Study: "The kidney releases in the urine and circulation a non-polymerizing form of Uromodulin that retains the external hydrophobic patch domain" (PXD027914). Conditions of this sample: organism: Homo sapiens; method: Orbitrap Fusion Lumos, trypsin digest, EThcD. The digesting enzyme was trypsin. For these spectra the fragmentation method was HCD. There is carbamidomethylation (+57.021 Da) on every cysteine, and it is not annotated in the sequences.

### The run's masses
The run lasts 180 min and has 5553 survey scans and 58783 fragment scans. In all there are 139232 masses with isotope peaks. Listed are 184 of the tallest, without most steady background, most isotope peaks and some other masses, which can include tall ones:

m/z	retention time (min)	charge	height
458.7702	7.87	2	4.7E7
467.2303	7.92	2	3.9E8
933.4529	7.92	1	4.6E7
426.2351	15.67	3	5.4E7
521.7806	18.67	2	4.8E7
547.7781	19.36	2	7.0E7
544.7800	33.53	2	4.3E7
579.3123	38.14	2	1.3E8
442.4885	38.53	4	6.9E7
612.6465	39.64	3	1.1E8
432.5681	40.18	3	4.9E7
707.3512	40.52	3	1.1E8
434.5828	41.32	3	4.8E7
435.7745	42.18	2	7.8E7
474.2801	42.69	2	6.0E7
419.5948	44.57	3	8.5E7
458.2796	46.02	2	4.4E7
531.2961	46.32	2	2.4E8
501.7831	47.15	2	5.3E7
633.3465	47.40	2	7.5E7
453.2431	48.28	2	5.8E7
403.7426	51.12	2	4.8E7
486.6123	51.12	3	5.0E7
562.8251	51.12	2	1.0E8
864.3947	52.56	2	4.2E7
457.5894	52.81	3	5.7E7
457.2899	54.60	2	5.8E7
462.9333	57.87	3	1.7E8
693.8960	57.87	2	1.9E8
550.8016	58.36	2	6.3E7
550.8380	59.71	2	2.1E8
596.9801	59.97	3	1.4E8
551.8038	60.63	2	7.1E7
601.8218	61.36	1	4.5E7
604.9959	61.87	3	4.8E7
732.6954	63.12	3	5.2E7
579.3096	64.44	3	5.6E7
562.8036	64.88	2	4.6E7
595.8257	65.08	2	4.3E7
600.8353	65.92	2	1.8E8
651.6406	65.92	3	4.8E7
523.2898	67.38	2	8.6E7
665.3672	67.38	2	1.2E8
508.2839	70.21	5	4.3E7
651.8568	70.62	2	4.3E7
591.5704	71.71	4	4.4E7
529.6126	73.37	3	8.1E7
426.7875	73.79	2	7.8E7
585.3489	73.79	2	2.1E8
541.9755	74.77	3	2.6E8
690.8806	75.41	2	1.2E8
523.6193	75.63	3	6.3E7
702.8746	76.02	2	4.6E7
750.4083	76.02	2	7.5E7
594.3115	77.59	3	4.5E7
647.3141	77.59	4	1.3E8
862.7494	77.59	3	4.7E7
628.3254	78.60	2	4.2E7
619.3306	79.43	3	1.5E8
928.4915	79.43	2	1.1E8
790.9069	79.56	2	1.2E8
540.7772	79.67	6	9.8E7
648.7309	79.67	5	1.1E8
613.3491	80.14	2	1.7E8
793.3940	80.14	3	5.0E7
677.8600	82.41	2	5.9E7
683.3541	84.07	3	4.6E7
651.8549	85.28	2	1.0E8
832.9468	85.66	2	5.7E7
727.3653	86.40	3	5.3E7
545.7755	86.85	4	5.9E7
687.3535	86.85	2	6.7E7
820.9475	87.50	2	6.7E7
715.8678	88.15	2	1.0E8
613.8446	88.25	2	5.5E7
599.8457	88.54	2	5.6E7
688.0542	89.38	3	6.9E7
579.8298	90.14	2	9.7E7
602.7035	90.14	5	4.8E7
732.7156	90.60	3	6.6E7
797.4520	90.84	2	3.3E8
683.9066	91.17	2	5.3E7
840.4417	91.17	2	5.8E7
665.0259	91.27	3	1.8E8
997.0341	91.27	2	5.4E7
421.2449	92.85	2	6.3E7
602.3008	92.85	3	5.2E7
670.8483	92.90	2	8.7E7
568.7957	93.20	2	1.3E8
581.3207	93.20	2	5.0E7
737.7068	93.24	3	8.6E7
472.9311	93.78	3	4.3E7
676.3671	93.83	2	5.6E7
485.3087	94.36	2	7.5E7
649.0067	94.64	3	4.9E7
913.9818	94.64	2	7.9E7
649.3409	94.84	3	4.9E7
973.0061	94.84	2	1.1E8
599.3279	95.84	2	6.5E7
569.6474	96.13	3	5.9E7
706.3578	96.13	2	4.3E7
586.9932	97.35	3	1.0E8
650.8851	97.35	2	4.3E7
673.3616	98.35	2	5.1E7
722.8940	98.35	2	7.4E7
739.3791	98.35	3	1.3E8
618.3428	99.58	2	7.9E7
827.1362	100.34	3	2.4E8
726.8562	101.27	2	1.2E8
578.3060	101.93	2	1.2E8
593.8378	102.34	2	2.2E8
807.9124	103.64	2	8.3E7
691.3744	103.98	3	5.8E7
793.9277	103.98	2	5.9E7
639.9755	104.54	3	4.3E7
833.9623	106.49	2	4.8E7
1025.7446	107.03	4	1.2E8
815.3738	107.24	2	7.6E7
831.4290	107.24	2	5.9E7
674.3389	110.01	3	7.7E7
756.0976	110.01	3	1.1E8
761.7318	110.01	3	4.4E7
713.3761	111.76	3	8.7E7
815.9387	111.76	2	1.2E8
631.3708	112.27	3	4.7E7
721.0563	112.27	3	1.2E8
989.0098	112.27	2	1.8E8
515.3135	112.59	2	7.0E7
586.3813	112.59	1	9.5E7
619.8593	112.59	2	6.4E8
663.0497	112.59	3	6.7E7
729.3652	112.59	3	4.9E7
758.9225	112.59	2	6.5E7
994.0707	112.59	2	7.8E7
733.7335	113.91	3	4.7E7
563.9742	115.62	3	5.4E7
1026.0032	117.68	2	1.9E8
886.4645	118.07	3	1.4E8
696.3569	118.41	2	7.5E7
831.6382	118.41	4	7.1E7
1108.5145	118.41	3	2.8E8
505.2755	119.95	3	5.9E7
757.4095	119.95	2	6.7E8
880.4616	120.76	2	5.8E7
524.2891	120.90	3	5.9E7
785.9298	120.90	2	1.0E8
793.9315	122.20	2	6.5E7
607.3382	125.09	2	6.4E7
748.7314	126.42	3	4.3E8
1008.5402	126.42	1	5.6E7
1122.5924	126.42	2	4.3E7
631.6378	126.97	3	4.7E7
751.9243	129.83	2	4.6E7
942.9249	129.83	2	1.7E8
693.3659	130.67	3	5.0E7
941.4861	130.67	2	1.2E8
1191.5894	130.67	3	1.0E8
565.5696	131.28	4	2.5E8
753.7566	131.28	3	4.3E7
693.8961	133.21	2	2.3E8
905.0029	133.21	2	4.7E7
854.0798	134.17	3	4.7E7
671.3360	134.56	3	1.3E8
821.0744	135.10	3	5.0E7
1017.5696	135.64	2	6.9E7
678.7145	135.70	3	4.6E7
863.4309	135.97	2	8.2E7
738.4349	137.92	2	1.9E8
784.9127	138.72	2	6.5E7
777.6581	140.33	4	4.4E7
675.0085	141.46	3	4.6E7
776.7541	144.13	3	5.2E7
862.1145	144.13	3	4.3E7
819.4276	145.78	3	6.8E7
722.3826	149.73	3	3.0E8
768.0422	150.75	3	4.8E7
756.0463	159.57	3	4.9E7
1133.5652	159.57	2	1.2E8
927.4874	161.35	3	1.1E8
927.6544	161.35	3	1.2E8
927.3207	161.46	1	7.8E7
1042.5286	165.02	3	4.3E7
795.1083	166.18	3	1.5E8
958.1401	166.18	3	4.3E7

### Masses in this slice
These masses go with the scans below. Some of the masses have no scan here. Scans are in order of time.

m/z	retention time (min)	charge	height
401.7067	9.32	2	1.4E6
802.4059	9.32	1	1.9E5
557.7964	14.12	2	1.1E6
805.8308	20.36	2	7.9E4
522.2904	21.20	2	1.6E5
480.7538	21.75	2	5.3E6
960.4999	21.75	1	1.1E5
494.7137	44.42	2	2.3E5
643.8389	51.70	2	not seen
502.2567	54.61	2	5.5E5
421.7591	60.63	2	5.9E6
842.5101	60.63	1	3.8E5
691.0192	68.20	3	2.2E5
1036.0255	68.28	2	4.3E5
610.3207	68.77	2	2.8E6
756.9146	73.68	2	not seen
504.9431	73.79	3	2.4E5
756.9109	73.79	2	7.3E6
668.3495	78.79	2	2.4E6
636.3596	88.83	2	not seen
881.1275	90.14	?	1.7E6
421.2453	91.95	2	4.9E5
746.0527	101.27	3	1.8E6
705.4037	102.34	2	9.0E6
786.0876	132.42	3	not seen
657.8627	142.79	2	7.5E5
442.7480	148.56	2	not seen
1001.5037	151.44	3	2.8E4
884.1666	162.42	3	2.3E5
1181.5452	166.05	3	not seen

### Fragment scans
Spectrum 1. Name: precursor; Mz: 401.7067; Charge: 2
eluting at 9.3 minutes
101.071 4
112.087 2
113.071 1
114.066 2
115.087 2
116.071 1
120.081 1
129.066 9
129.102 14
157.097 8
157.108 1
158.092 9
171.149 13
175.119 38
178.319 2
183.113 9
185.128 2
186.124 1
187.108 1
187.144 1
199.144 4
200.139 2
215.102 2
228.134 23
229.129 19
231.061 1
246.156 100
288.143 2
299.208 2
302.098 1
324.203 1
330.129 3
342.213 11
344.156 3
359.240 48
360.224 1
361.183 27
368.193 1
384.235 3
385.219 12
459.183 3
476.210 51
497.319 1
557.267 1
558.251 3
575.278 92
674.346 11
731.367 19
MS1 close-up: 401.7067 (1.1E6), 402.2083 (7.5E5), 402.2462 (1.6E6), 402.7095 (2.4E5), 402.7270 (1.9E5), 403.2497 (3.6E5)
Fragment matches: 175.119 = y1 +R, 246.156 = y2 +A, 361.183 = y3 +D, 476.210 = y4 +D, 575.278 = y5 +V, 288.143 = y5^2+, 674.346 = y6 +V, 731.367 = y7 +G, 129.066 = b2 +AG, 228.134 = b3 +V, 157.108 = y1-H2O, 158.092 = y1-NH3, 229.129 = y2-NH3, 344.156 = y3-NH3, 459.183 = y4-NH3, 558.251 = y5-NH3, 101.071 = a2, 200.139 = a3, 129.102 = int GV-CO, 157.097 = int GV, 171.149 = int VV-CO, 187.108 = int VD-CO, 199.144 = int VV, 215.102 = int VD, 231.061 = int DD, 302.098 = int DDA, 330.129 = int VDD, 112.087 = R-NH3 immonium
Possible peptides:
  AGVVDDAR, probability 0.99

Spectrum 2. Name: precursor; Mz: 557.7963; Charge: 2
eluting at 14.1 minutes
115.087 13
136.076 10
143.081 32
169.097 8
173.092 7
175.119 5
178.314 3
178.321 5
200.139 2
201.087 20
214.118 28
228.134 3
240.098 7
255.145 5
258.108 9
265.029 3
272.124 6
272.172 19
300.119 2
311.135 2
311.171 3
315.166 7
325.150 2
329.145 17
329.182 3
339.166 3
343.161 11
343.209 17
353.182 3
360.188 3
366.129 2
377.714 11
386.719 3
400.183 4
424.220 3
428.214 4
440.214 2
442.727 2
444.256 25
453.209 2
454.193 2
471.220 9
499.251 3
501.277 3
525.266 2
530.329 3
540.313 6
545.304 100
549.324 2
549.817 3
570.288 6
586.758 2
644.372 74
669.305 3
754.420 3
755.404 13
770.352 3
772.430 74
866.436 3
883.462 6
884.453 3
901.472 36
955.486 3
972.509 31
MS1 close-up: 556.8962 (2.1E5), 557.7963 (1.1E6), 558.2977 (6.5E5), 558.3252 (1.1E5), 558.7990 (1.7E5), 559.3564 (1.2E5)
Fragment matches: 175.119 = y1 +R, 272.172 = y2 +P, 343.209 = y3 +A, 444.256 = y4 +T, 545.304 = y5 +T, 644.372 = y6 +V, 772.430 = y7 +Q, 386.719 = y7^2+, 901.472 = y8 +E, 972.509 = y9 +A, 143.081 = b2 +AA, 214.118 = b3 +A, 343.161 = b4 +E, 471.220 = b5 +Q, 570.288 = b6 +V, 255.145 = y2-NH3, 754.420 = y7-H2O, 755.404 = y7-NH3, 377.714 = y7-H2O^2+, 883.462 = y8-H2O, 884.453 = y8-NH3, 442.727 = y8-NH3^2+, 955.486 = y9-NH3, 325.150 = b4-H2O, 453.209 = b5-H2O, 454.193 = b5-NH3, 115.087 = a2, 315.166 = a4, 169.097 = int AP, 173.092 = int TA, 200.139 = int QV-CO, 201.087 = int AE, 228.134 = int QV, 240.098 = int EQ-H2O, 258.108 = int EQ, 272.124 = int AAE, 311.135 = int AEQ-H2O, 311.171 = int QVT-H2O, 329.145 = int AEQ, 329.182 = int QVT, 400.183 = int AAEQ, 428.214 = int AEQV
Possible peptides:
  AAAEQVTTAPR, probability 0.99

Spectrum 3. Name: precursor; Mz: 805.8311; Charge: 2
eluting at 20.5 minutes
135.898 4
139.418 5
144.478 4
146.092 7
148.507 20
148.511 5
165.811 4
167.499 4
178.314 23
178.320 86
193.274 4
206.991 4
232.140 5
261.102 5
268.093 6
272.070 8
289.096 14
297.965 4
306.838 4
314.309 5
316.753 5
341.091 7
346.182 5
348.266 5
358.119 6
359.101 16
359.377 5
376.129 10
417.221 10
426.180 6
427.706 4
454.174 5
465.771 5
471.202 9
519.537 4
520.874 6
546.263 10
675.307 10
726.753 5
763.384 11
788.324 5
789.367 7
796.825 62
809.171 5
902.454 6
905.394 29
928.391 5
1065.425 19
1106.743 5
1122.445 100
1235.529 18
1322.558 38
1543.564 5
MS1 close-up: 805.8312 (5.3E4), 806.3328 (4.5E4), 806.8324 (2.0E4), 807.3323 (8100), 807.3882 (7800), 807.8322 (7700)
Fragment matches: 232.140 = y2 +GR, 346.182 = y3 +N, 417.221 = y4 +A, 546.263 = y5 +E, 675.307 = y6 +E, 905.394 = y8 +TE, 1065.425 = y9 +C, 1122.445 = y10 +G, 1235.529 = y11 +I, 1322.558 = y12 +S, 289.096 = b2 +QC, 376.129 = b3 +S, 272.070 = b2-NH3, 358.119 = b3-H2O, 359.101 = b3-NH3, 471.202 = b4-H2O, 261.102 = a2, 796.825 = parent-H2O^2+
Possible peptides:
  QCSIGCTEEEANGR, probability 0.99

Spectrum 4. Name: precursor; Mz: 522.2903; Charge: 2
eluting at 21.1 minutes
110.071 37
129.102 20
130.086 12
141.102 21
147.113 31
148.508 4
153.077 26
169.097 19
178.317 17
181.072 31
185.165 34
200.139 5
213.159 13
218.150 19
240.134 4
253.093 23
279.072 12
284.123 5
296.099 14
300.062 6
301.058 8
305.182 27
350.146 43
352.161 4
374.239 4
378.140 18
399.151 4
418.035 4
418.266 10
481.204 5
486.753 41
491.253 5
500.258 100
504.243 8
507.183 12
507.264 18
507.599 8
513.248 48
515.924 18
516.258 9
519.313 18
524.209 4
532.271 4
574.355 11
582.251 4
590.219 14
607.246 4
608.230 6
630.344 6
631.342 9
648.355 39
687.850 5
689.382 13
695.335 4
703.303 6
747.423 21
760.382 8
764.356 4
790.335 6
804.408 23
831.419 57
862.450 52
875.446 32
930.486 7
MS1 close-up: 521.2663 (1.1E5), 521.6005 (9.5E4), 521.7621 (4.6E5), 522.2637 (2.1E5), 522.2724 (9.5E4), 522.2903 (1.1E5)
Fragment matches: 147.113 = y1 +K, 218.150 = y2 +A, 532.271 = y5 +NEA, 631.342 = y6 +V, 760.382 = y7 +E, 831.419 = y8 +A, 930.486 = y9 +V, 213.159 = b2 +IV, 129.102 = y1-H2O, 130.086 = y1-NH3, 200.139 = y2-H2O, 185.165 = a2
Possible peptides:
  IVAEVNEAAK, probability 0.99

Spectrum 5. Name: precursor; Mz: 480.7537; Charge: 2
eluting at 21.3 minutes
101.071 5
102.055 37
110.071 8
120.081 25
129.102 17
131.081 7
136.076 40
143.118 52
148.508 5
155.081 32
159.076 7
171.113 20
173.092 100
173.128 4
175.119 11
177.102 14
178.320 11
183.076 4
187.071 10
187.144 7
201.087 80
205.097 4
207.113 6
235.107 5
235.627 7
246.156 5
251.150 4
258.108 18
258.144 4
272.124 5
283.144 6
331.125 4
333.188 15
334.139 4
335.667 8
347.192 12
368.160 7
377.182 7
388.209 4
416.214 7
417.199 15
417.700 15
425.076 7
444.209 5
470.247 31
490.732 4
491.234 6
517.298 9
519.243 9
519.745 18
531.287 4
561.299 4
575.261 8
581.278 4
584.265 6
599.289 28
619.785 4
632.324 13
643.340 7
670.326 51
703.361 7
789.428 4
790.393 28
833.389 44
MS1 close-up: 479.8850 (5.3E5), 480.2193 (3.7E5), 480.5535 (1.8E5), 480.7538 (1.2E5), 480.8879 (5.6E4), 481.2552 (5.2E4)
Fragment matches: 347.192 = y3 +KAE, 517.298 = y5 +GL, 632.324 = y6 +D, 703.361 = y7 +A, 790.393 = y8 +S, 171.113 = b2 +AV, 258.144 = b3 +S, 444.209 = b5 +AD, 201.087 = y2-H2O, 143.118 = a2, 416.214 = a5, 331.125 = int SADG, 102.055 = E immonium
Possible peptides:
  AVSADGLKAE, probability 0.99
Probably co-isolated: AEAEGFYAEHSAR (3+), giving 175.119 = y1, 246.156 = y2, 272.124 = b3, 333.188 = y3, 470.247 = y4, 599.289 = y5, 670.326 = y6, 833.389 = y7

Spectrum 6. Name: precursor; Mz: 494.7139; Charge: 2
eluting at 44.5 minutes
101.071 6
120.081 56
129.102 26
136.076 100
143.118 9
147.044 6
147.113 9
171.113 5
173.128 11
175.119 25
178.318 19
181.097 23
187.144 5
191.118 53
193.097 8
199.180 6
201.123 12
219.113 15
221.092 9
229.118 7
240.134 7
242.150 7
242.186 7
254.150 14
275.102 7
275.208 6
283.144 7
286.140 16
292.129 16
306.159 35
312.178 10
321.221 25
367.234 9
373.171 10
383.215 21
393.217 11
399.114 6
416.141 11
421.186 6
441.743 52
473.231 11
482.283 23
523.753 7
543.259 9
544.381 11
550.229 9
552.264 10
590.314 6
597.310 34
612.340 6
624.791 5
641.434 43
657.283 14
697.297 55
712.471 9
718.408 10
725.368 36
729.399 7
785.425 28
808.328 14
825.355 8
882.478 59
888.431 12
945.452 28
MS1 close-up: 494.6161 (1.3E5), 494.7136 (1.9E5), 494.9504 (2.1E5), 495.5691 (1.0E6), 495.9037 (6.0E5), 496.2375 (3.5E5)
Fragment matches: 175.119 = y1 +R, 306.159 = y2 +M, 421.186 = y3 +D, 550.229 = y4 +E, 697.297 = y5 +F, 825.355 = y6 +Q, 292.129 = b2 +YQ, 808.328 = y6-NH3, 275.102 = b2-NH3, 101.071 = Q immonium, 120.081 = F immonium, 136.076 = Y immonium
Possible peptides:
  YQFEDMR, probability 0.99
Probably co-isolated: AFYGTGYQDVAHR (3+), giving 219.113 = b2, 312.178 = y2, 383.215 = y3, 482.283 = y4, 597.310 = y5, 725.368 = y6, 888.431 = y7, 945.452 = y8

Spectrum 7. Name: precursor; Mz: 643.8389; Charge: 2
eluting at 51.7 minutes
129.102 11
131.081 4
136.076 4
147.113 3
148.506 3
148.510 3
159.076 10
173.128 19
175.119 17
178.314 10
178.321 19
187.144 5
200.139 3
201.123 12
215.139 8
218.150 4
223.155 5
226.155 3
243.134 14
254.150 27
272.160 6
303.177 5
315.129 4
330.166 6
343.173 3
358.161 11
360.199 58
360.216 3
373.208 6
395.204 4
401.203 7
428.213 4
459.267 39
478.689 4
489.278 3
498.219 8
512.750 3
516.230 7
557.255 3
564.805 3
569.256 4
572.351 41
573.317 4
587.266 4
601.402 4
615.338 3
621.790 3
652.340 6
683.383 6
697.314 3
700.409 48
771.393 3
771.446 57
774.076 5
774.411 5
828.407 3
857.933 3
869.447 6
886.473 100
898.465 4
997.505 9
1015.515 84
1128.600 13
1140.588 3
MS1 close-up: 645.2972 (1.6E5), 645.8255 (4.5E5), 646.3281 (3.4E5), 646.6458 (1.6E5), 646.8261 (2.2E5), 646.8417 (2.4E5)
Fragment matches: 175.119 = y1 +R, 303.177 = y2 +Q, 360.199 = y3 +G, 459.267 = y4 +V, 572.351 = y5 +L, 700.409 = y6 +Q, 771.446 = y7 +A, 886.473 = y8 +D, 1015.515 = y9 +E, 1128.600 = y10 +L, 564.805 = y10^2+, 159.076 = b2 +AS, 272.160 = b3 +L, 401.203 = b4 +E, 516.230 = b5 +D, 587.266 = b6 +A, 828.407 = b8 +QL, 343.173 = y3-NH3, 683.383 = y6-NH3, 869.447 = y8-NH3, 997.505 = y9-H2O, 254.150 = b3-H2O, 498.219 = b5-H2O, 569.256 = b6-H2O, 697.314 = b7-H2O, 131.081 = a2, 373.208 = a4, 173.128 = int SL-CO, 201.123 = int SL, 215.139 = int LE-CO, 243.134 = int LE, 315.129 = int DAQ, 330.166 = int SLE, 358.161 = int LED, 428.213 = int DAQL
Possible peptides:
  ASLEDAQLVGQR, probability 0.99

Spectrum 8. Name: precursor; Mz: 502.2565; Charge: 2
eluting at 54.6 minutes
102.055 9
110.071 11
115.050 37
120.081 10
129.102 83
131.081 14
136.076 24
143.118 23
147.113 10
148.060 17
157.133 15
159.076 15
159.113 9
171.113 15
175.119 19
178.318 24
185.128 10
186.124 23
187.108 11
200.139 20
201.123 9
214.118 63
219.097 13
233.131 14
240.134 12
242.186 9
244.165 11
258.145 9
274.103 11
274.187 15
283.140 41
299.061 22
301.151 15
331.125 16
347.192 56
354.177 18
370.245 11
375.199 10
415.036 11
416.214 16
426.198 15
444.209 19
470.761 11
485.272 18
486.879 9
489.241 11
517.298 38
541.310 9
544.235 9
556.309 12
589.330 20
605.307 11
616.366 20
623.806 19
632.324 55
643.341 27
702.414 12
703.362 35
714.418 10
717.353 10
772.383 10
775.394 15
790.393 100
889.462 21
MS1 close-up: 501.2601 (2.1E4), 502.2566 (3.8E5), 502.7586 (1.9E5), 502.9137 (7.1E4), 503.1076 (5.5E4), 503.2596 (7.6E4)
Compared with scan 5, the neutral mass is about 43.01 Da heavier. Shared peaks include scan 5's y3, y5, y6, y7 and y8. Shifted by that mass: that scan's b2 to 214.118, b3 to 301.151.
Fragment matches: 148.060 = y1 +E, 219.097 = y2 +A, 347.192 = y3 +K, 517.298 = y5 +GL, 632.324 = y6 +D, 703.362 = y7 +A, 790.393 = y8 +S, 889.462 = y9 +V, 115.050 = b1 +(carb)-A, 214.118 = b2 +V, 301.151 = b3 +S, 544.235 = b6 +ADG, 772.383 = y8-H2O, 283.140 = b3-H2O, 354.177 = b4-H2O, 186.124 = a2, 131.081 = int SA-CO, 143.118 = int GL-CO, 159.076 = int SA, 159.113 = int VS-CO, 171.113 = int GL, 187.108 = int VS, 200.139 = int KA, 240.134 = int VSA-H2O, 242.186 = int LK, 258.145 = int VSA, 274.103 = int SAD, 331.125 = int SADG, 370.245 = int GLKA, 102.055 = E immonium
Possible peptides:
  (carb)-AVSADGLKAE, probability 0.90

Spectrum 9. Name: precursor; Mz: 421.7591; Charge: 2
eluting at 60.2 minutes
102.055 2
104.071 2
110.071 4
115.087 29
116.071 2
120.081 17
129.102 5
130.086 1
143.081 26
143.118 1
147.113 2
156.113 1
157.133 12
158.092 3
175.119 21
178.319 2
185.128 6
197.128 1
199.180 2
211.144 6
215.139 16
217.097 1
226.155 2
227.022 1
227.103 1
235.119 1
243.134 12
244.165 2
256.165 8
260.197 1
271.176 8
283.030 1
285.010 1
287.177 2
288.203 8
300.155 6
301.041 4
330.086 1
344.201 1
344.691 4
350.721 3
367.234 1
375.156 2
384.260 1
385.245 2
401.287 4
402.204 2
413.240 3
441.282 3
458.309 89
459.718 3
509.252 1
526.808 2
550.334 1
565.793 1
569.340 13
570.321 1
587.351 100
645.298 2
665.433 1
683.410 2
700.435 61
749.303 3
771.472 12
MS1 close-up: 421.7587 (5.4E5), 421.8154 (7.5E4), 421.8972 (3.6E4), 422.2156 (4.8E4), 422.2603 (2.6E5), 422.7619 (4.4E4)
Fragment matches: 175.119 = y1 +R, 288.203 = y2 +L, 401.287 = y3 +L, 458.309 = y4 +G, 587.351 = y5 +E, 700.435 = y6 +L, 350.721 = y6^2+, 771.472 = y7 +A, 143.081 = b2 +AA, 256.165 = b3 +L, 158.092 = y1-NH3, 271.176 = y2-NH3, 384.260 = y3-NH3, 441.282 = y4-NH3, 569.340 = y5-H2O, 570.321 = y5-NH3, 683.410 = y6-NH3, 115.087 = a2, 157.133 = int AL-CO, 185.128 = int AL, 215.139 = int LE-CO, 243.134 = int LE, 300.155 = int LEG, 413.240 = int LEGL, 102.055 = E immonium
Possible peptides:
  AALEGLLR, probability 0.98

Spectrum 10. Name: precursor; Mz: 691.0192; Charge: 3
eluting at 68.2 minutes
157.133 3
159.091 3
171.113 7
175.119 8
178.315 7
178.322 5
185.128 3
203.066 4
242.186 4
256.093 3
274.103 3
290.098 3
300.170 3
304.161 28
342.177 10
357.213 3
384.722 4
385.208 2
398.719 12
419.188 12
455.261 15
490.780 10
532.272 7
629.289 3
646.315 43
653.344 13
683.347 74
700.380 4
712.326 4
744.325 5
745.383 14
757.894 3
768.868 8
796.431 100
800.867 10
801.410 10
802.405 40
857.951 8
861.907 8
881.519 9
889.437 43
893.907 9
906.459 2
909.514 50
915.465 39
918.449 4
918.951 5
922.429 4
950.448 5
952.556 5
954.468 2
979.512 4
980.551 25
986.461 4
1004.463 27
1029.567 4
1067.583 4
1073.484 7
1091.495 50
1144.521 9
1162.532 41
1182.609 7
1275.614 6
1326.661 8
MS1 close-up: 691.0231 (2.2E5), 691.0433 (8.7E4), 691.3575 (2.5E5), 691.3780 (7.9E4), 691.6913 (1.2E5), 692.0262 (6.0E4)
Fragment matches: 175.119 = y1 +R, 304.161 = y2 +E, 419.188 = y3 +D, 532.272 = y4 +I, 646.315 = y5 +N, 745.383 = y6 +V, 802.405 = y7 +G, 889.437 = y8 +S, 1004.463 = y9 +D, 1091.495 = y10 +S, 1162.532 = y11 +A, 1275.614 = y12 +L, 683.347 = b6, 342.177 = b6^2+, 796.431 = b7 +L, 398.719 = b7^2+, 909.514 = b8 +L, 455.261 = b8^2+, 980.551 = b9 +A, 490.780 = b9^2+, 1067.583 = b10 +S, 1182.609 = b11 +D, 1326.661 = b13 +SG, 629.289 = y5-NH3, 986.461 = y9-H2O, 1073.484 = y10-H2O, 1144.521 = y11-H2O, 881.519 = a8, 952.556 = a9, 157.133 = int LA-CO, 185.128 = int LA, 203.066 = int SD, 256.093 = int ASD-H2O, 274.103 = int ASD, 290.098 = int SDS
Possible peptides:
  RPVTNDLLASDSGVNIDER, probability 0.99

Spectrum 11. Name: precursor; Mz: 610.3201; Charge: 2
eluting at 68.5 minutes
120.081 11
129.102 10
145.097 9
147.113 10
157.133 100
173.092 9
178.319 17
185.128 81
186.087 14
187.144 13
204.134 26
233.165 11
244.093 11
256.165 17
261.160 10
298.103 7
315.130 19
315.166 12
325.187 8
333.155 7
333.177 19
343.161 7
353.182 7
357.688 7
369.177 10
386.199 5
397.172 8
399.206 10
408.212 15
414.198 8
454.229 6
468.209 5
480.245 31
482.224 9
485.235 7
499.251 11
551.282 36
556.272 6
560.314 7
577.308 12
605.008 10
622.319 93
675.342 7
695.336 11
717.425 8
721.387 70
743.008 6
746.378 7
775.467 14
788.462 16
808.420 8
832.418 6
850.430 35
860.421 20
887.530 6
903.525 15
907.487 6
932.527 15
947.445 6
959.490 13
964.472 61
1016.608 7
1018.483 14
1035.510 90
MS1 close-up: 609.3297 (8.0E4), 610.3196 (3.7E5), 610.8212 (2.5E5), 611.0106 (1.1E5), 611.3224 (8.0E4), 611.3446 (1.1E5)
Fragment matches: 147.113 = y1 +K, 204.134 = y2 +G, 333.177 = y3 +E, 480.245 = y4 +F, 551.282 = y5 +A, 622.319 = y6 +A, 721.387 = y7 +V, 850.430 = y8 +E, 964.472 = y9 +N, 1035.510 = y10 +A, 185.128 = b2 +AL, 256.165 = b3 +A, 499.251 = b5 +NE, 129.102 = y1-H2O, 315.166 = y3-H2O, 832.418 = y8-H2O, 947.445 = y9-NH3, 1018.483 = y10-NH3, 353.182 = b4-NH3, 482.224 = b5-NH3, 157.133 = a2, 186.087 = int AN, 244.093 = int NE, 315.130 = int ANE, 343.161 = int NEV, 414.198 = int ANEV, 120.081 = F immonium
Possible peptides:
  ALANEVAAFEGK, probability 0.99

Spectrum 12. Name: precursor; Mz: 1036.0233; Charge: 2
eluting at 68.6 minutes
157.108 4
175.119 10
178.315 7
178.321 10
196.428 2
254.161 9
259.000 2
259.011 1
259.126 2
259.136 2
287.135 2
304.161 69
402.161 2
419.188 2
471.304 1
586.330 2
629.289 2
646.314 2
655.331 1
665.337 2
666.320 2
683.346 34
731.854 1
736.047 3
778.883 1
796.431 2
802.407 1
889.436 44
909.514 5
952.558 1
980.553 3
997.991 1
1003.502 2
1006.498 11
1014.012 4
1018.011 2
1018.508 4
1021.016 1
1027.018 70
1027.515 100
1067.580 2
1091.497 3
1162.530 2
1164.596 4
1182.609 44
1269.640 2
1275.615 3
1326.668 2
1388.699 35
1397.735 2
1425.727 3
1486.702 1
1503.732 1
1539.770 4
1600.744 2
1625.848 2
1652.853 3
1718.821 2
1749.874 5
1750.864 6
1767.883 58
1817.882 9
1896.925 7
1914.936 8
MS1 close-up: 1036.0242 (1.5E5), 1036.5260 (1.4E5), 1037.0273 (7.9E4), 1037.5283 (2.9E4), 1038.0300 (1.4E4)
Same neutral mass as scan 10, at another charge and at about the same time. The peaks in common include scan 10's y2, y3, y5, y7, y8, y10, y11 and y12.
Fragment matches: 175.119 = y1 +R, 304.161 = y2 +E, 419.188 = y3 +D, 646.314 = y5 +NI, 802.407 = y7 +GV, 889.436 = y8 +S, 1091.497 = y10 +SD, 1162.530 = y11 +A, 1275.615 = y12 +L, 1388.699 = y13 +L, 1503.732 = y14 +D, 1718.821 = y16 +TN, 1817.882 = y17 +V, 1914.936 = y18 +P, 254.161 = b2 +RP, 683.346 = b6, 796.431 = b7 +L, 909.514 = b8 +L, 980.553 = b9 +A, 1067.580 = b10 +S, 1182.609 = b11 +D, 1269.640 = b12 +S, 1326.668 = b13 +G, 1425.727 = b14 +V, 1539.770 = b15 +N, 1652.853 = b16 +I, 1767.883 = b17 +D, 1896.925 = b18 +E, 157.108 = y1-H2O, 287.135 = y2-NH3, 402.161 = y3-NH3, 629.289 = y5-NH3, 1486.702 = y14-NH3, 1600.744 = y15-NH3, 665.337 = b6-H2O, 666.320 = b6-NH3, 1164.596 = b11-H2O, 1749.874 = b17-H2O, 1750.864 = b17-NH3, 952.558 = a9, 1397.735 = a14, 1027.018 = parent-H2O^2+, 1027.515 = parent-NH3^2+
Possible peptides:
  RPVTNDLLASDSGVNIDER, probability 0.99

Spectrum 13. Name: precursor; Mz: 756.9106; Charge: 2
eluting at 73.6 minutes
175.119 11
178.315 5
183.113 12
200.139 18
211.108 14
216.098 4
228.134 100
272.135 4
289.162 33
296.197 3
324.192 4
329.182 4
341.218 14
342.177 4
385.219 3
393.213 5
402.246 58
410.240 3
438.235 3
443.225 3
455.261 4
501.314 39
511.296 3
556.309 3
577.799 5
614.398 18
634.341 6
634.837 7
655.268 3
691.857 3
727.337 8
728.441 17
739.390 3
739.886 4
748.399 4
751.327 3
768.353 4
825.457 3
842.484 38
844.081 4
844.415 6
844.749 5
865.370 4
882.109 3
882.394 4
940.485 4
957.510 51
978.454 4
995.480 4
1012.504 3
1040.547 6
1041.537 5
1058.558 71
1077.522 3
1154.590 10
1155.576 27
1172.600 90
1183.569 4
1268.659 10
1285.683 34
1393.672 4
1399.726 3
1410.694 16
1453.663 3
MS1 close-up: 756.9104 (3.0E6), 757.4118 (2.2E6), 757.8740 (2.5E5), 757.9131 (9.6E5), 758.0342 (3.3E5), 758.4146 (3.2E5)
Fragment matches: 175.119 = y1 +R, 289.162 = y2 +N, 402.246 = y3 +I, 501.314 = y4 +V, 614.398 = y5 +L, 728.441 = y6 +N, 842.484 = y7 +N, 957.510 = y8 +D, 1058.558 = y9 +T, 1172.600 = y10 +N, 1285.683 = y11 +L, 1399.726 = y12 +N, 228.134 = b2 +LN, 341.218 = b3 +L, 455.261 = b4 +N, 556.309 = b5 +T, 1012.504 = b9, 272.135 = y2-NH3, 385.219 = y3-NH3, 825.457 = y7-NH3, 940.485 = y8-NH3, 1040.547 = y9-H2O, 1041.537 = y9-NH3, 1154.590 = y10-H2O, 1155.576 = y10-NH3, 577.799 = y10-H2O^2+, 1268.659 = y11-NH3, 634.341 = y11-H2O^2+, 634.837 = y11-NH3^2+, 691.857 = y12-NH3^2+, 211.108 = b2-NH3, 324.192 = b3-NH3, 438.235 = b4-NH3, 768.353 = b7-NH3, 882.394 = b8-NH3, 995.480 = b9-NH3, 200.139 = a2, 748.399 = parent-NH3^2+, 216.098 = int NT, 329.182 = int LNT, 342.177 = int NLN, 443.225 = int NLNT
Possible peptides:
  LNLNTDNNLVINR, probability 0.99

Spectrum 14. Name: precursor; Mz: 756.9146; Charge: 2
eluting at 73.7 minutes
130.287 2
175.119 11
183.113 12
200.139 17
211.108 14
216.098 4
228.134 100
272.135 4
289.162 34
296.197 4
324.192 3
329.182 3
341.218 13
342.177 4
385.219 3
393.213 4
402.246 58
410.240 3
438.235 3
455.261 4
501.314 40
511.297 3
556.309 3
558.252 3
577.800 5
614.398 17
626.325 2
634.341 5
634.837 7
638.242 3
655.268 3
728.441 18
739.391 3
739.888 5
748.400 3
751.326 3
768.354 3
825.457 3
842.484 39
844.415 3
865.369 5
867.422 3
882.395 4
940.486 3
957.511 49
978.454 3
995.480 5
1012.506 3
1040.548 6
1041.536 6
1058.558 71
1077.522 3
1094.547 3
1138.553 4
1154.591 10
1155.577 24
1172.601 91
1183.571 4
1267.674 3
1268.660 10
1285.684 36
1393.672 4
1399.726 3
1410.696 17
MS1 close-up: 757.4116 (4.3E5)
The same precursor as scan 13 and at about the same time. The peaks in common include that scan's y5, y6, y7, y8, y9, y10, y11 and y12.
Fragment matches: 175.119 = y1 +R, 289.162 = y2 +N, 402.246 = y3 +I, 501.314 = y4 +V, 614.398 = y5 +L, 728.441 = y6 +N, 842.484 = y7 +N, 957.511 = y8 +D, 1058.558 = y9 +T, 1172.601 = y10 +N, 1285.684 = y11 +L, 1399.726 = y12 +N, 228.134 = b2 +LN, 341.218 = b3 +L, 455.261 = b4 +N, 556.309 = b5 +T, 1012.506 = b9, 272.135 = y2-NH3, 385.219 = y3-NH3, 825.457 = y7-NH3, 940.486 = y8-NH3, 1040.548 = y9-H2O, 1041.536 = y9-NH3, 1154.591 = y10-H2O, 1155.577 = y10-NH3, 577.800 = y10-H2O^2+, 1267.674 = y11-H2O, 1268.660 = y11-NH3, 634.341 = y11-H2O^2+, 634.837 = y11-NH3^2+, 211.108 = b2-NH3, 324.192 = b3-NH3, 438.235 = b4-NH3, 768.354 = b7-NH3, 882.395 = b8-NH3, 995.480 = b9-NH3, 1094.547 = b10-NH3, 200.139 = a2, 748.400 = parent-NH3^2+, 216.098 = int NT, 329.182 = int LNT, 342.177 = int NLN
Possible peptides:
  LNLNTDNNLVINR, probability 0.99

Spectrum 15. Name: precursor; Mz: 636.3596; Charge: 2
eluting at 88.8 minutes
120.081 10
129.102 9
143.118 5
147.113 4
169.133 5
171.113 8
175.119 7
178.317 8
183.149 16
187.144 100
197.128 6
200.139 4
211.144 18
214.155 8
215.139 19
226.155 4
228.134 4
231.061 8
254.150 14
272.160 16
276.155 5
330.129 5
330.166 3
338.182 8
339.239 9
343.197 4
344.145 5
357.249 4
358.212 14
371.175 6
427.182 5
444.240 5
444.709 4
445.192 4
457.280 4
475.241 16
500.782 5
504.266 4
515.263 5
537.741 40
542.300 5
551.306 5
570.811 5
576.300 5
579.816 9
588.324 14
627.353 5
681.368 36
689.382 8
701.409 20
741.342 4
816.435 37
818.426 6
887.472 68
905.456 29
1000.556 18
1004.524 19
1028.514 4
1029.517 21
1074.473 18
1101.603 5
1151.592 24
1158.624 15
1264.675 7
Fragment matches: 175.119 = y1 +R, 338.182 = y2 +Y, 475.241 = y3 +H, 588.324 = y4 +I, 701.409 = y5 +L, 816.435 = y6 +D, 887.472 = y7 +A, 444.240 = y7^2+, 1000.556 = y8 +I, 500.782 = y8^2+, 1101.603 = y9 +T, 551.306 = y9^2+, 1158.624 = y10 +G, 579.816 = y10^2+, 171.113 = b2 +IG, 272.160 = b3 +T, 542.300 = y9-H2O^2+, 570.811 = y10-H2O^2+, 254.150 = b3-H2O, 143.118 = a2, 627.353 = parent-H2O^2+, 343.197 = int GTIA
Possible peptides:
  IGTIADLIHYR, probability 0.99

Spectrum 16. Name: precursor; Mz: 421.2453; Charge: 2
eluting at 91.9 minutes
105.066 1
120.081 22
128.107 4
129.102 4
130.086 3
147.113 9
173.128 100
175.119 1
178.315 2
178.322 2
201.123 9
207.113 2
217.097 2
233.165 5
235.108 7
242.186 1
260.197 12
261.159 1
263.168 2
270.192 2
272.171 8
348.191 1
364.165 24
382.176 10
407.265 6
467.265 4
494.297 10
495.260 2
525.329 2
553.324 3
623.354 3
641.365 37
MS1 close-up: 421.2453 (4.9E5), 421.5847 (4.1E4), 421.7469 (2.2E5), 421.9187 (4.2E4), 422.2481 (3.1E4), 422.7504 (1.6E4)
Fragment matches: 147.113 = y1 +K, 260.197 = y2 +I, 407.265 = y3 +F, 494.297 = y4 +S, 641.365 = y5 +F, 201.123 = b2 +SL, 348.191 = b3 +F, 129.102 = y1-H2O, 130.086 = y1-NH3, 242.186 = y2-H2O, 623.354 = y5-H2O, 173.128 = a2, 207.113 = int FS-CO, 217.097 = int FS-H2O, 233.165 = int LF-CO, 235.108 = int FS, 261.159 = int LF, 364.165 = int FSF-H2O, 382.176 = int FSF, 495.260 = int LFSF, 120.081 = F immonium
Possible peptides:
  SLFSFIK, probability 0.50
  SIFSFIK, probability 0.50
I/L variants: identical fragment masses.

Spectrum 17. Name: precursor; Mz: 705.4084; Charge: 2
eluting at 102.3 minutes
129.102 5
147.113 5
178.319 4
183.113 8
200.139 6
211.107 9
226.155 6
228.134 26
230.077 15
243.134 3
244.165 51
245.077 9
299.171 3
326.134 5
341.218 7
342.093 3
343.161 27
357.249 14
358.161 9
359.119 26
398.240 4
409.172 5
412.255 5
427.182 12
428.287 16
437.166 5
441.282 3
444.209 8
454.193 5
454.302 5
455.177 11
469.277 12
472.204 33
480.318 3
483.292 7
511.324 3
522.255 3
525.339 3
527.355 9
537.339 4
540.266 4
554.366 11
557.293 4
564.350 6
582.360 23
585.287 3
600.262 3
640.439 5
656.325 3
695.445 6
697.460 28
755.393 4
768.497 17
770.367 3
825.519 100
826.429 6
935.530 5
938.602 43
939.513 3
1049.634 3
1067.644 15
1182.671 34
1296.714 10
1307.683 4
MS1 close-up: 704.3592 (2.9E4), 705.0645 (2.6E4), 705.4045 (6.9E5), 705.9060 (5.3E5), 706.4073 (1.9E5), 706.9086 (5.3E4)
Fragment matches: 147.113 = y1 +K, 244.165 = y2 +P, 357.249 = y3 +L, 428.287 = y4 +A, 527.355 = y5 +V, 640.439 = y6 +L, 697.460 = y7 +G, 768.497 = y8 +A, 825.519 = y9 +G, 938.602 = y10 +L, 1067.644 = y11 +E, 1182.671 = y12 +D, 1296.714 = y13 +N, 228.134 = b2 +IN, 343.161 = b3 +D, 472.204 = b4 +E, 585.287 = b5 +L, 770.367 = b8 +GAG, 129.102 = y1-H2O, 226.155 = y2-H2O, 1049.634 = y11-H2O, 211.107 = b2-NH3, 326.134 = b3-NH3, 454.193 = b4-H2O, 455.177 = b4-NH3, 200.139 = a2, 444.209 = a4, 557.293 = a5, 230.077 = int ND, 243.134 = int EL, 245.077 = int DE, 299.171 = int LGAG, 341.218 = int AGLV, 358.161 = int DEL, 359.119 = int NDE
Possible peptides:
  INDELGAGLVALPK, probability 0.90

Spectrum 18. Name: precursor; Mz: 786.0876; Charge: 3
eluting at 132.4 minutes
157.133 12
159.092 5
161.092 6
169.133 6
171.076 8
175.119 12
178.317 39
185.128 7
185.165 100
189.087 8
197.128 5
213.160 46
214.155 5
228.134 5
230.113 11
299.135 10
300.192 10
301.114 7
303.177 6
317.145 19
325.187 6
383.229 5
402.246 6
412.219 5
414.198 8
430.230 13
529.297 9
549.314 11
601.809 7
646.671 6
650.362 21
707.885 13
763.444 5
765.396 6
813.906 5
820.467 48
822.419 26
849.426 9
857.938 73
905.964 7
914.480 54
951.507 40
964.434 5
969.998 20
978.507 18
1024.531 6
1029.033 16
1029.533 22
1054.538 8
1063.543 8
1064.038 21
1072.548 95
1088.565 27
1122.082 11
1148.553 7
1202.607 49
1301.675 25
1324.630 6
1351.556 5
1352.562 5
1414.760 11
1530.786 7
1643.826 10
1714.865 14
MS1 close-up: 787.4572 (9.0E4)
Fragment matches: 175.119 = y1 +R, 303.177 = y2 +Q, 402.246 = y3 +V, 549.314 = y4 +F, 650.362 = y5 +T, 763.444 = y6 +I, 820.467 = y7 +G, 951.507 = y8 +M, 1088.565 = y9 +H, 1202.607 = y10 +N, 601.809 = y10^2+, 1301.675 = y11 +V, 1414.760 = y12 +L, 707.885 = y12^2+, 765.396 = y13^2+ +D, 1643.826 = y14 +N, 822.419 = y14^2+, 1714.865 = y15 +A, 857.938 = y15^2+, 914.480 = y16^2+ +I, 978.507 = y17^2+ +Q, 1029.033 = y18^2+ +T, 1072.548 = y19^2+ +S, 1122.082 = y20^2+ +V, 213.160 = b2 +IV, 300.192 = b3 +S, 529.297 = b5 +TQ, 813.906 = y14-NH3^2+, 849.426 = y15-NH3^2+, 905.964 = y16-NH3^2+, 969.998 = y17-NH3^2+, 1063.543 = y19-H2O^2+, 1064.038 = y19-NH3^2+, 383.229 = b4-H2O, 185.165 = a2, 157.133 = int IA-CO, 161.092 = int ST-CO, 171.076 = int ST-H2O, 185.128 = int IA, 189.087 = int ST, 228.134 = int VQ, 230.113 = int TQ, 299.135 = int STQ-H2O, 301.114 = int AND, 317.145 = int STQ, 414.198 = int IAND, 430.230 = int STQI, 1029.533 = y18^2+ isotope
Possible peptides:
  IVSTQIANDLVNHMGITFVQR, probability 0.99

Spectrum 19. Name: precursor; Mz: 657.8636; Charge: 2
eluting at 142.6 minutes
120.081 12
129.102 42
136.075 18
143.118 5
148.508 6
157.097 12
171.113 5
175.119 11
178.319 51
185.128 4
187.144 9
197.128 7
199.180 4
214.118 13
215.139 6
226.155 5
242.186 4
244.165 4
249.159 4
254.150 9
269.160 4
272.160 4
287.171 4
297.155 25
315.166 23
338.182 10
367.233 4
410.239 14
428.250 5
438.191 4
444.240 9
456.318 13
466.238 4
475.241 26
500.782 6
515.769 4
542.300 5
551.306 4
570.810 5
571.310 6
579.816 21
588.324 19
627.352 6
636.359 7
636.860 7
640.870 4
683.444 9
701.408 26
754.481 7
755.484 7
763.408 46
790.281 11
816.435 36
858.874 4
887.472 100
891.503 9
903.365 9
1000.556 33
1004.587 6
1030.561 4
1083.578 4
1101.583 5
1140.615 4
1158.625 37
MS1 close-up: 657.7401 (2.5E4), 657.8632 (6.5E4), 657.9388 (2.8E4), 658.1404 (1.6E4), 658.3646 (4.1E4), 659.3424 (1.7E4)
Against scan 15, the neutral mass is about 43.01 Da heavier. The peaks in common include scan 15's y6, y7, y7^2+, y8, y8^2+, y9^2+, y10 and y10^2+. Moved by the same mass: scan 15's b2 to 214.118, b3 to 315.166.
Fragment matches: 175.119 = y1 +R, 338.182 = y2 +Y, 475.241 = y3 +H, 588.324 = y4 +I, 701.408 = y5 +L, 816.435 = y6 +D, 887.472 = y7 +A, 444.240 = y7^2+, 1000.556 = y8 +I, 500.782 = y8^2+, 551.306 = y9^2+ +T, 1158.625 = y10 +G, 579.816 = y10^2+, 157.097 = b1 +(carb)-I, 214.118 = b2 +G, 315.166 = b3 +T, 428.250 = b4 +I, 570.810 = b10^2+, 542.300 = y9-H2O^2+, 297.155 = b3-H2O, 410.239 = b4-H2O, 129.102 = a1, 287.171 = a3, 185.128 = int IA, 187.144 = int TI-CO, 197.128 = int TI-H2O, 215.139 = int TI, 254.150 = int GTI-H2O, 272.160 = int GTI, 136.075 = Y immonium, 571.310 = b10^2+ isotope
Possible peptides:
  (carb)-IGTIADLIHYR, probability 0.80
  another sequence or form, probability 0.20

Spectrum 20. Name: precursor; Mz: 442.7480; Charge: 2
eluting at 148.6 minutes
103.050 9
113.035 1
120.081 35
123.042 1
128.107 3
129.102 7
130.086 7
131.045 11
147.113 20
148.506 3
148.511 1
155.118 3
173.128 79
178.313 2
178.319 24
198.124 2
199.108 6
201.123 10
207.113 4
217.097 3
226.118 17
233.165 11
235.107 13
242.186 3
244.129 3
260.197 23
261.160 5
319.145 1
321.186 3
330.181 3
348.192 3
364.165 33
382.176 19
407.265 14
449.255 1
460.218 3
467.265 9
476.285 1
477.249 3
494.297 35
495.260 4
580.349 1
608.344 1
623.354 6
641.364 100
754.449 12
Fragment matches: 147.113 = y1 +K, 260.197 = y2 +I, 407.265 = y3 +F, 494.297 = y4 +S, 641.364 = y5 +F, 321.186 = y5^2+, 754.449 = y6 +I, 131.045 = b1 +(carb)-S, 244.129 = b2 +I, 129.102 = y1-H2O, 130.086 = y1-NH3, 242.186 = y2-H2O, 476.285 = y4-H2O, 623.354 = y5-H2O, 226.118 = b2-H2O, 460.218 = b4-H2O, 103.050 = a1, 207.113 = int FS-CO, 217.097 = int FS-H2O, 233.165 = int IF-CO, 235.107 = int FS, 261.160 = int IF, 330.181 = int IFS-H2O, 348.192 = int IFS, 364.165 = int FSF-H2O, 382.176 = int FSF, 495.260 = int IFSF, 120.081 = F immonium
Possible peptides:
  (carb)-SIFSFIK, probability 0.55
  (carb)-SLFSFIK, probability 0.30
  another sequence or form, probability 0.15
I/L variants: identical fragment masses.

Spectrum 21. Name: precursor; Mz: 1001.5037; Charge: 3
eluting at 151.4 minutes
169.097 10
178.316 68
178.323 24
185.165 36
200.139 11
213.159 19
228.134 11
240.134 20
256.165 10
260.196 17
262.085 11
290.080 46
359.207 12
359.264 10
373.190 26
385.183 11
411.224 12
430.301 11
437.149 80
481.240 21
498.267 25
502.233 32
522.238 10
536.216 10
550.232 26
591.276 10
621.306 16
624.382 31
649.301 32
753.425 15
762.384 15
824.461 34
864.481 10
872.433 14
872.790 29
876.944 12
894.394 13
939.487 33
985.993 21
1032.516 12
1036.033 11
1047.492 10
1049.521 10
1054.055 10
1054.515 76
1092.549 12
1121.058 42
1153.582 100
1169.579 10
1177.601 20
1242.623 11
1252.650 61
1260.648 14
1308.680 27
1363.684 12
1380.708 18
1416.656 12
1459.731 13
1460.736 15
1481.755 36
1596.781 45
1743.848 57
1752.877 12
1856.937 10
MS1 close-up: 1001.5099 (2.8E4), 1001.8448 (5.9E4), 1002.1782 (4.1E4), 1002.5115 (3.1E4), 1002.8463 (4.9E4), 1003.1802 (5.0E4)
Fragment matches: 260.196 = y2 +LK, 359.264 = y3 +V, 430.301 = y4 +A, 624.382 = y6 +GH, 753.425 = y7 +E, 824.461 = y8 +A, 939.487 = y9 +D, 1054.515 = y10 +D, 1153.582 = y11 +V, 1252.650 = y12 +V, 1380.708 = y13 +Q, 1481.755 = y14 +T, 1596.781 = y15 +D, 1743.848 = y16 +F, 872.433 = y16^2+, 1856.937 = y17 +I, 985.993 = y18^2+ +N, 1092.549 = y20^2+ +NV, 1121.058 = y21^2+ +G, 1177.601 = y22^2+ +I, 213.159 = b2 +LV, 373.190 = b3 +C, 502.233 = b4 +E, 649.301 = b5 +F, 762.384 = b6 +I, 1032.516 = b9 +GNV, 1363.684 = y13-NH3, 1242.623 = b11-NH3, 185.165 = a2, 621.306 = a5, 200.139 = int NI-CO, 228.134 = int NI, 262.085 = int CE-CO, 290.080 = int CE, 385.183 = int GNVN, 437.149 = int CEF, 536.216 = int VCEF, 550.232 = int CEFI
Possible peptides:
  LVCEFIGNVNIFDTQVVDDAEGHAVLK, probability 0.99

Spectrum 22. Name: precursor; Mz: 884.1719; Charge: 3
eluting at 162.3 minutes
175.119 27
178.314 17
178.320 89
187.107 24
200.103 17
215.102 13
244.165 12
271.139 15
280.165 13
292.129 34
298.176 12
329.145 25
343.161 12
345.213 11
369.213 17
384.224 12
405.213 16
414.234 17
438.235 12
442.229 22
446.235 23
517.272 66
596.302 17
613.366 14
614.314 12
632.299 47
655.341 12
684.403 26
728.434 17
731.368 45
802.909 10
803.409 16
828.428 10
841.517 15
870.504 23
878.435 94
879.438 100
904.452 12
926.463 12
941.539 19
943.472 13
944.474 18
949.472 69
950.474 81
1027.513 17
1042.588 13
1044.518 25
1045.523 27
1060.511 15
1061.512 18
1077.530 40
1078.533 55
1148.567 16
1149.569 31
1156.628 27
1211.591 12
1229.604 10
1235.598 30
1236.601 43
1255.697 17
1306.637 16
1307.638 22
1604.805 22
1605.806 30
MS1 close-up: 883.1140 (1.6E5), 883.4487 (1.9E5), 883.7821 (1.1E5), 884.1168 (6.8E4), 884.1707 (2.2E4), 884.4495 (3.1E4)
Fragment matches: 244.165 = y2 +PK, 613.366 = y7, 684.403 = y8 +A, 870.504 = y10 +SV, 941.539 = y11 +A, 1042.588 = y12 +T, 1156.628 = y13 +N, 1255.697 = y14 +V, 292.129 = b2 +YQ, 405.213 = b3 +L, 728.434 = b6 +PLL, 841.517 = b7 +L, 298.176 = y3-NH3, 369.213 = y4-NH3
Possible peptides:
  YQLPLLLAQGGGAIVNTASVAGLGAAPK, probability 0.90
Probably co-isolated: DVGGLTASEITPSLASAQAFVDAGVDR (3+), giving 175.119 = y1, 215.102 = b2, 329.145 = b4, 442.229 = b5, 446.235 = y4, 517.272 = y5, 614.314 = b7, 632.299 = y6, 731.368 = y7, 878.435 = y8, 943.472 = b10, 949.472 = y9, 1044.518 = b11, 1077.530 = y10, 1148.567 = y11, 1235.598 = y12, 1306.637 = y13

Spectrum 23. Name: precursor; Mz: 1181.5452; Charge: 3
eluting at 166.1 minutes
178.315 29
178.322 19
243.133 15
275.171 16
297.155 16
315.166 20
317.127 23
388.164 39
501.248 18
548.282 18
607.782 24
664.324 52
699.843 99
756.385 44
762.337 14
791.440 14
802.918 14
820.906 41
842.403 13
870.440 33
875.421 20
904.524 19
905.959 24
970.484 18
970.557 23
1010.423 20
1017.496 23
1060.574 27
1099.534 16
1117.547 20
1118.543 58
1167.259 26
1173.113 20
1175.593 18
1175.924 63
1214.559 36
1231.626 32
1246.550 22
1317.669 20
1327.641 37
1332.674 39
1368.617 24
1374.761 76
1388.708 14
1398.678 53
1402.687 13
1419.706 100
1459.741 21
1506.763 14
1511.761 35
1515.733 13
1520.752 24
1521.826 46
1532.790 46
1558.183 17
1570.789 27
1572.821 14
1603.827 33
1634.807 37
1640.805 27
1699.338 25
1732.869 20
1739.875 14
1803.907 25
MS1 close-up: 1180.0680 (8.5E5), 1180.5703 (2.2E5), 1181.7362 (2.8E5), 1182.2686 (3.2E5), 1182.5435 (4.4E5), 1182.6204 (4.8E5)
Fragment matches: 548.282 = y4, 1010.423 = y8, 1246.550 = y10 +HV, 1515.733 = y13 +GLV, 1368.617 = y24^2+, 1558.183 = y27^2+ +TDY, 315.166 = b3 +VTN, 297.155 = b3-H2O
Possible peptides:
  VTNLTDYGCFAELEEGVEGLVHVSEMDWTNK, probability 0.60
  another sequence or form, probability 0.40

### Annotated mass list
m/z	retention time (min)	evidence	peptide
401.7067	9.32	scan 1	AGVVDDAR
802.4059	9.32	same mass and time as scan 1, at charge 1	AGVVDDAR
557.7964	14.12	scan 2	AAAEQVTTAPR
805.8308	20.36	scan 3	QCSIGCTEEEANGR
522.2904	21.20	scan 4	IVAEVNEAAK
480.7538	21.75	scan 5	AVSADGLKAE
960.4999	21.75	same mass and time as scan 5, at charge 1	AVSADGLKAE
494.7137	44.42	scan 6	YQFEDMR
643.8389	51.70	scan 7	ASLEDAQLVGQR
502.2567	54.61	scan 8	(carb)-AVSADGLKAE
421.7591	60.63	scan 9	AALEGLLR
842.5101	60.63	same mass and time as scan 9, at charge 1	AALEGLLR
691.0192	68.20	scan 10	RPVTNDLLASDSGVNIDER
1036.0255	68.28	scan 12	RPVTNDLLASDSGVNIDER
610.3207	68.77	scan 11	ALANEVAAFEGK
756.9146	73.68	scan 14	LNLNTDNNLVINR
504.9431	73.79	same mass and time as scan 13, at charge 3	LNLNTDNNLVINR
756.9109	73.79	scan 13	LNLNTDNNLVINR
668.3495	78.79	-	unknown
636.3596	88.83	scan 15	IGTIADLIHYR
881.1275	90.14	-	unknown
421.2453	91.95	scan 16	SLFSFIK (I or L uncertain)
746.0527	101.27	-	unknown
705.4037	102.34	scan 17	INDELGAGLVALPK
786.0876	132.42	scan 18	IVSTQIANDLVNHMGITFVQR
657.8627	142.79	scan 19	(carb)-IGTIADLIHYR (uncertain)
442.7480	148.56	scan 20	(carb)-SIFSFIK (I or L uncertain)
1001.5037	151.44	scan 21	LVCEFIGNVNIFDTQVVDDAEGHAVLK
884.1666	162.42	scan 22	YQLPLLLAQGGGAIVNTASVAGLGAAPK
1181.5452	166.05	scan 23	VTNLTDYGCFAELEEGVEGLVHVSEMDWTNK (uncertain)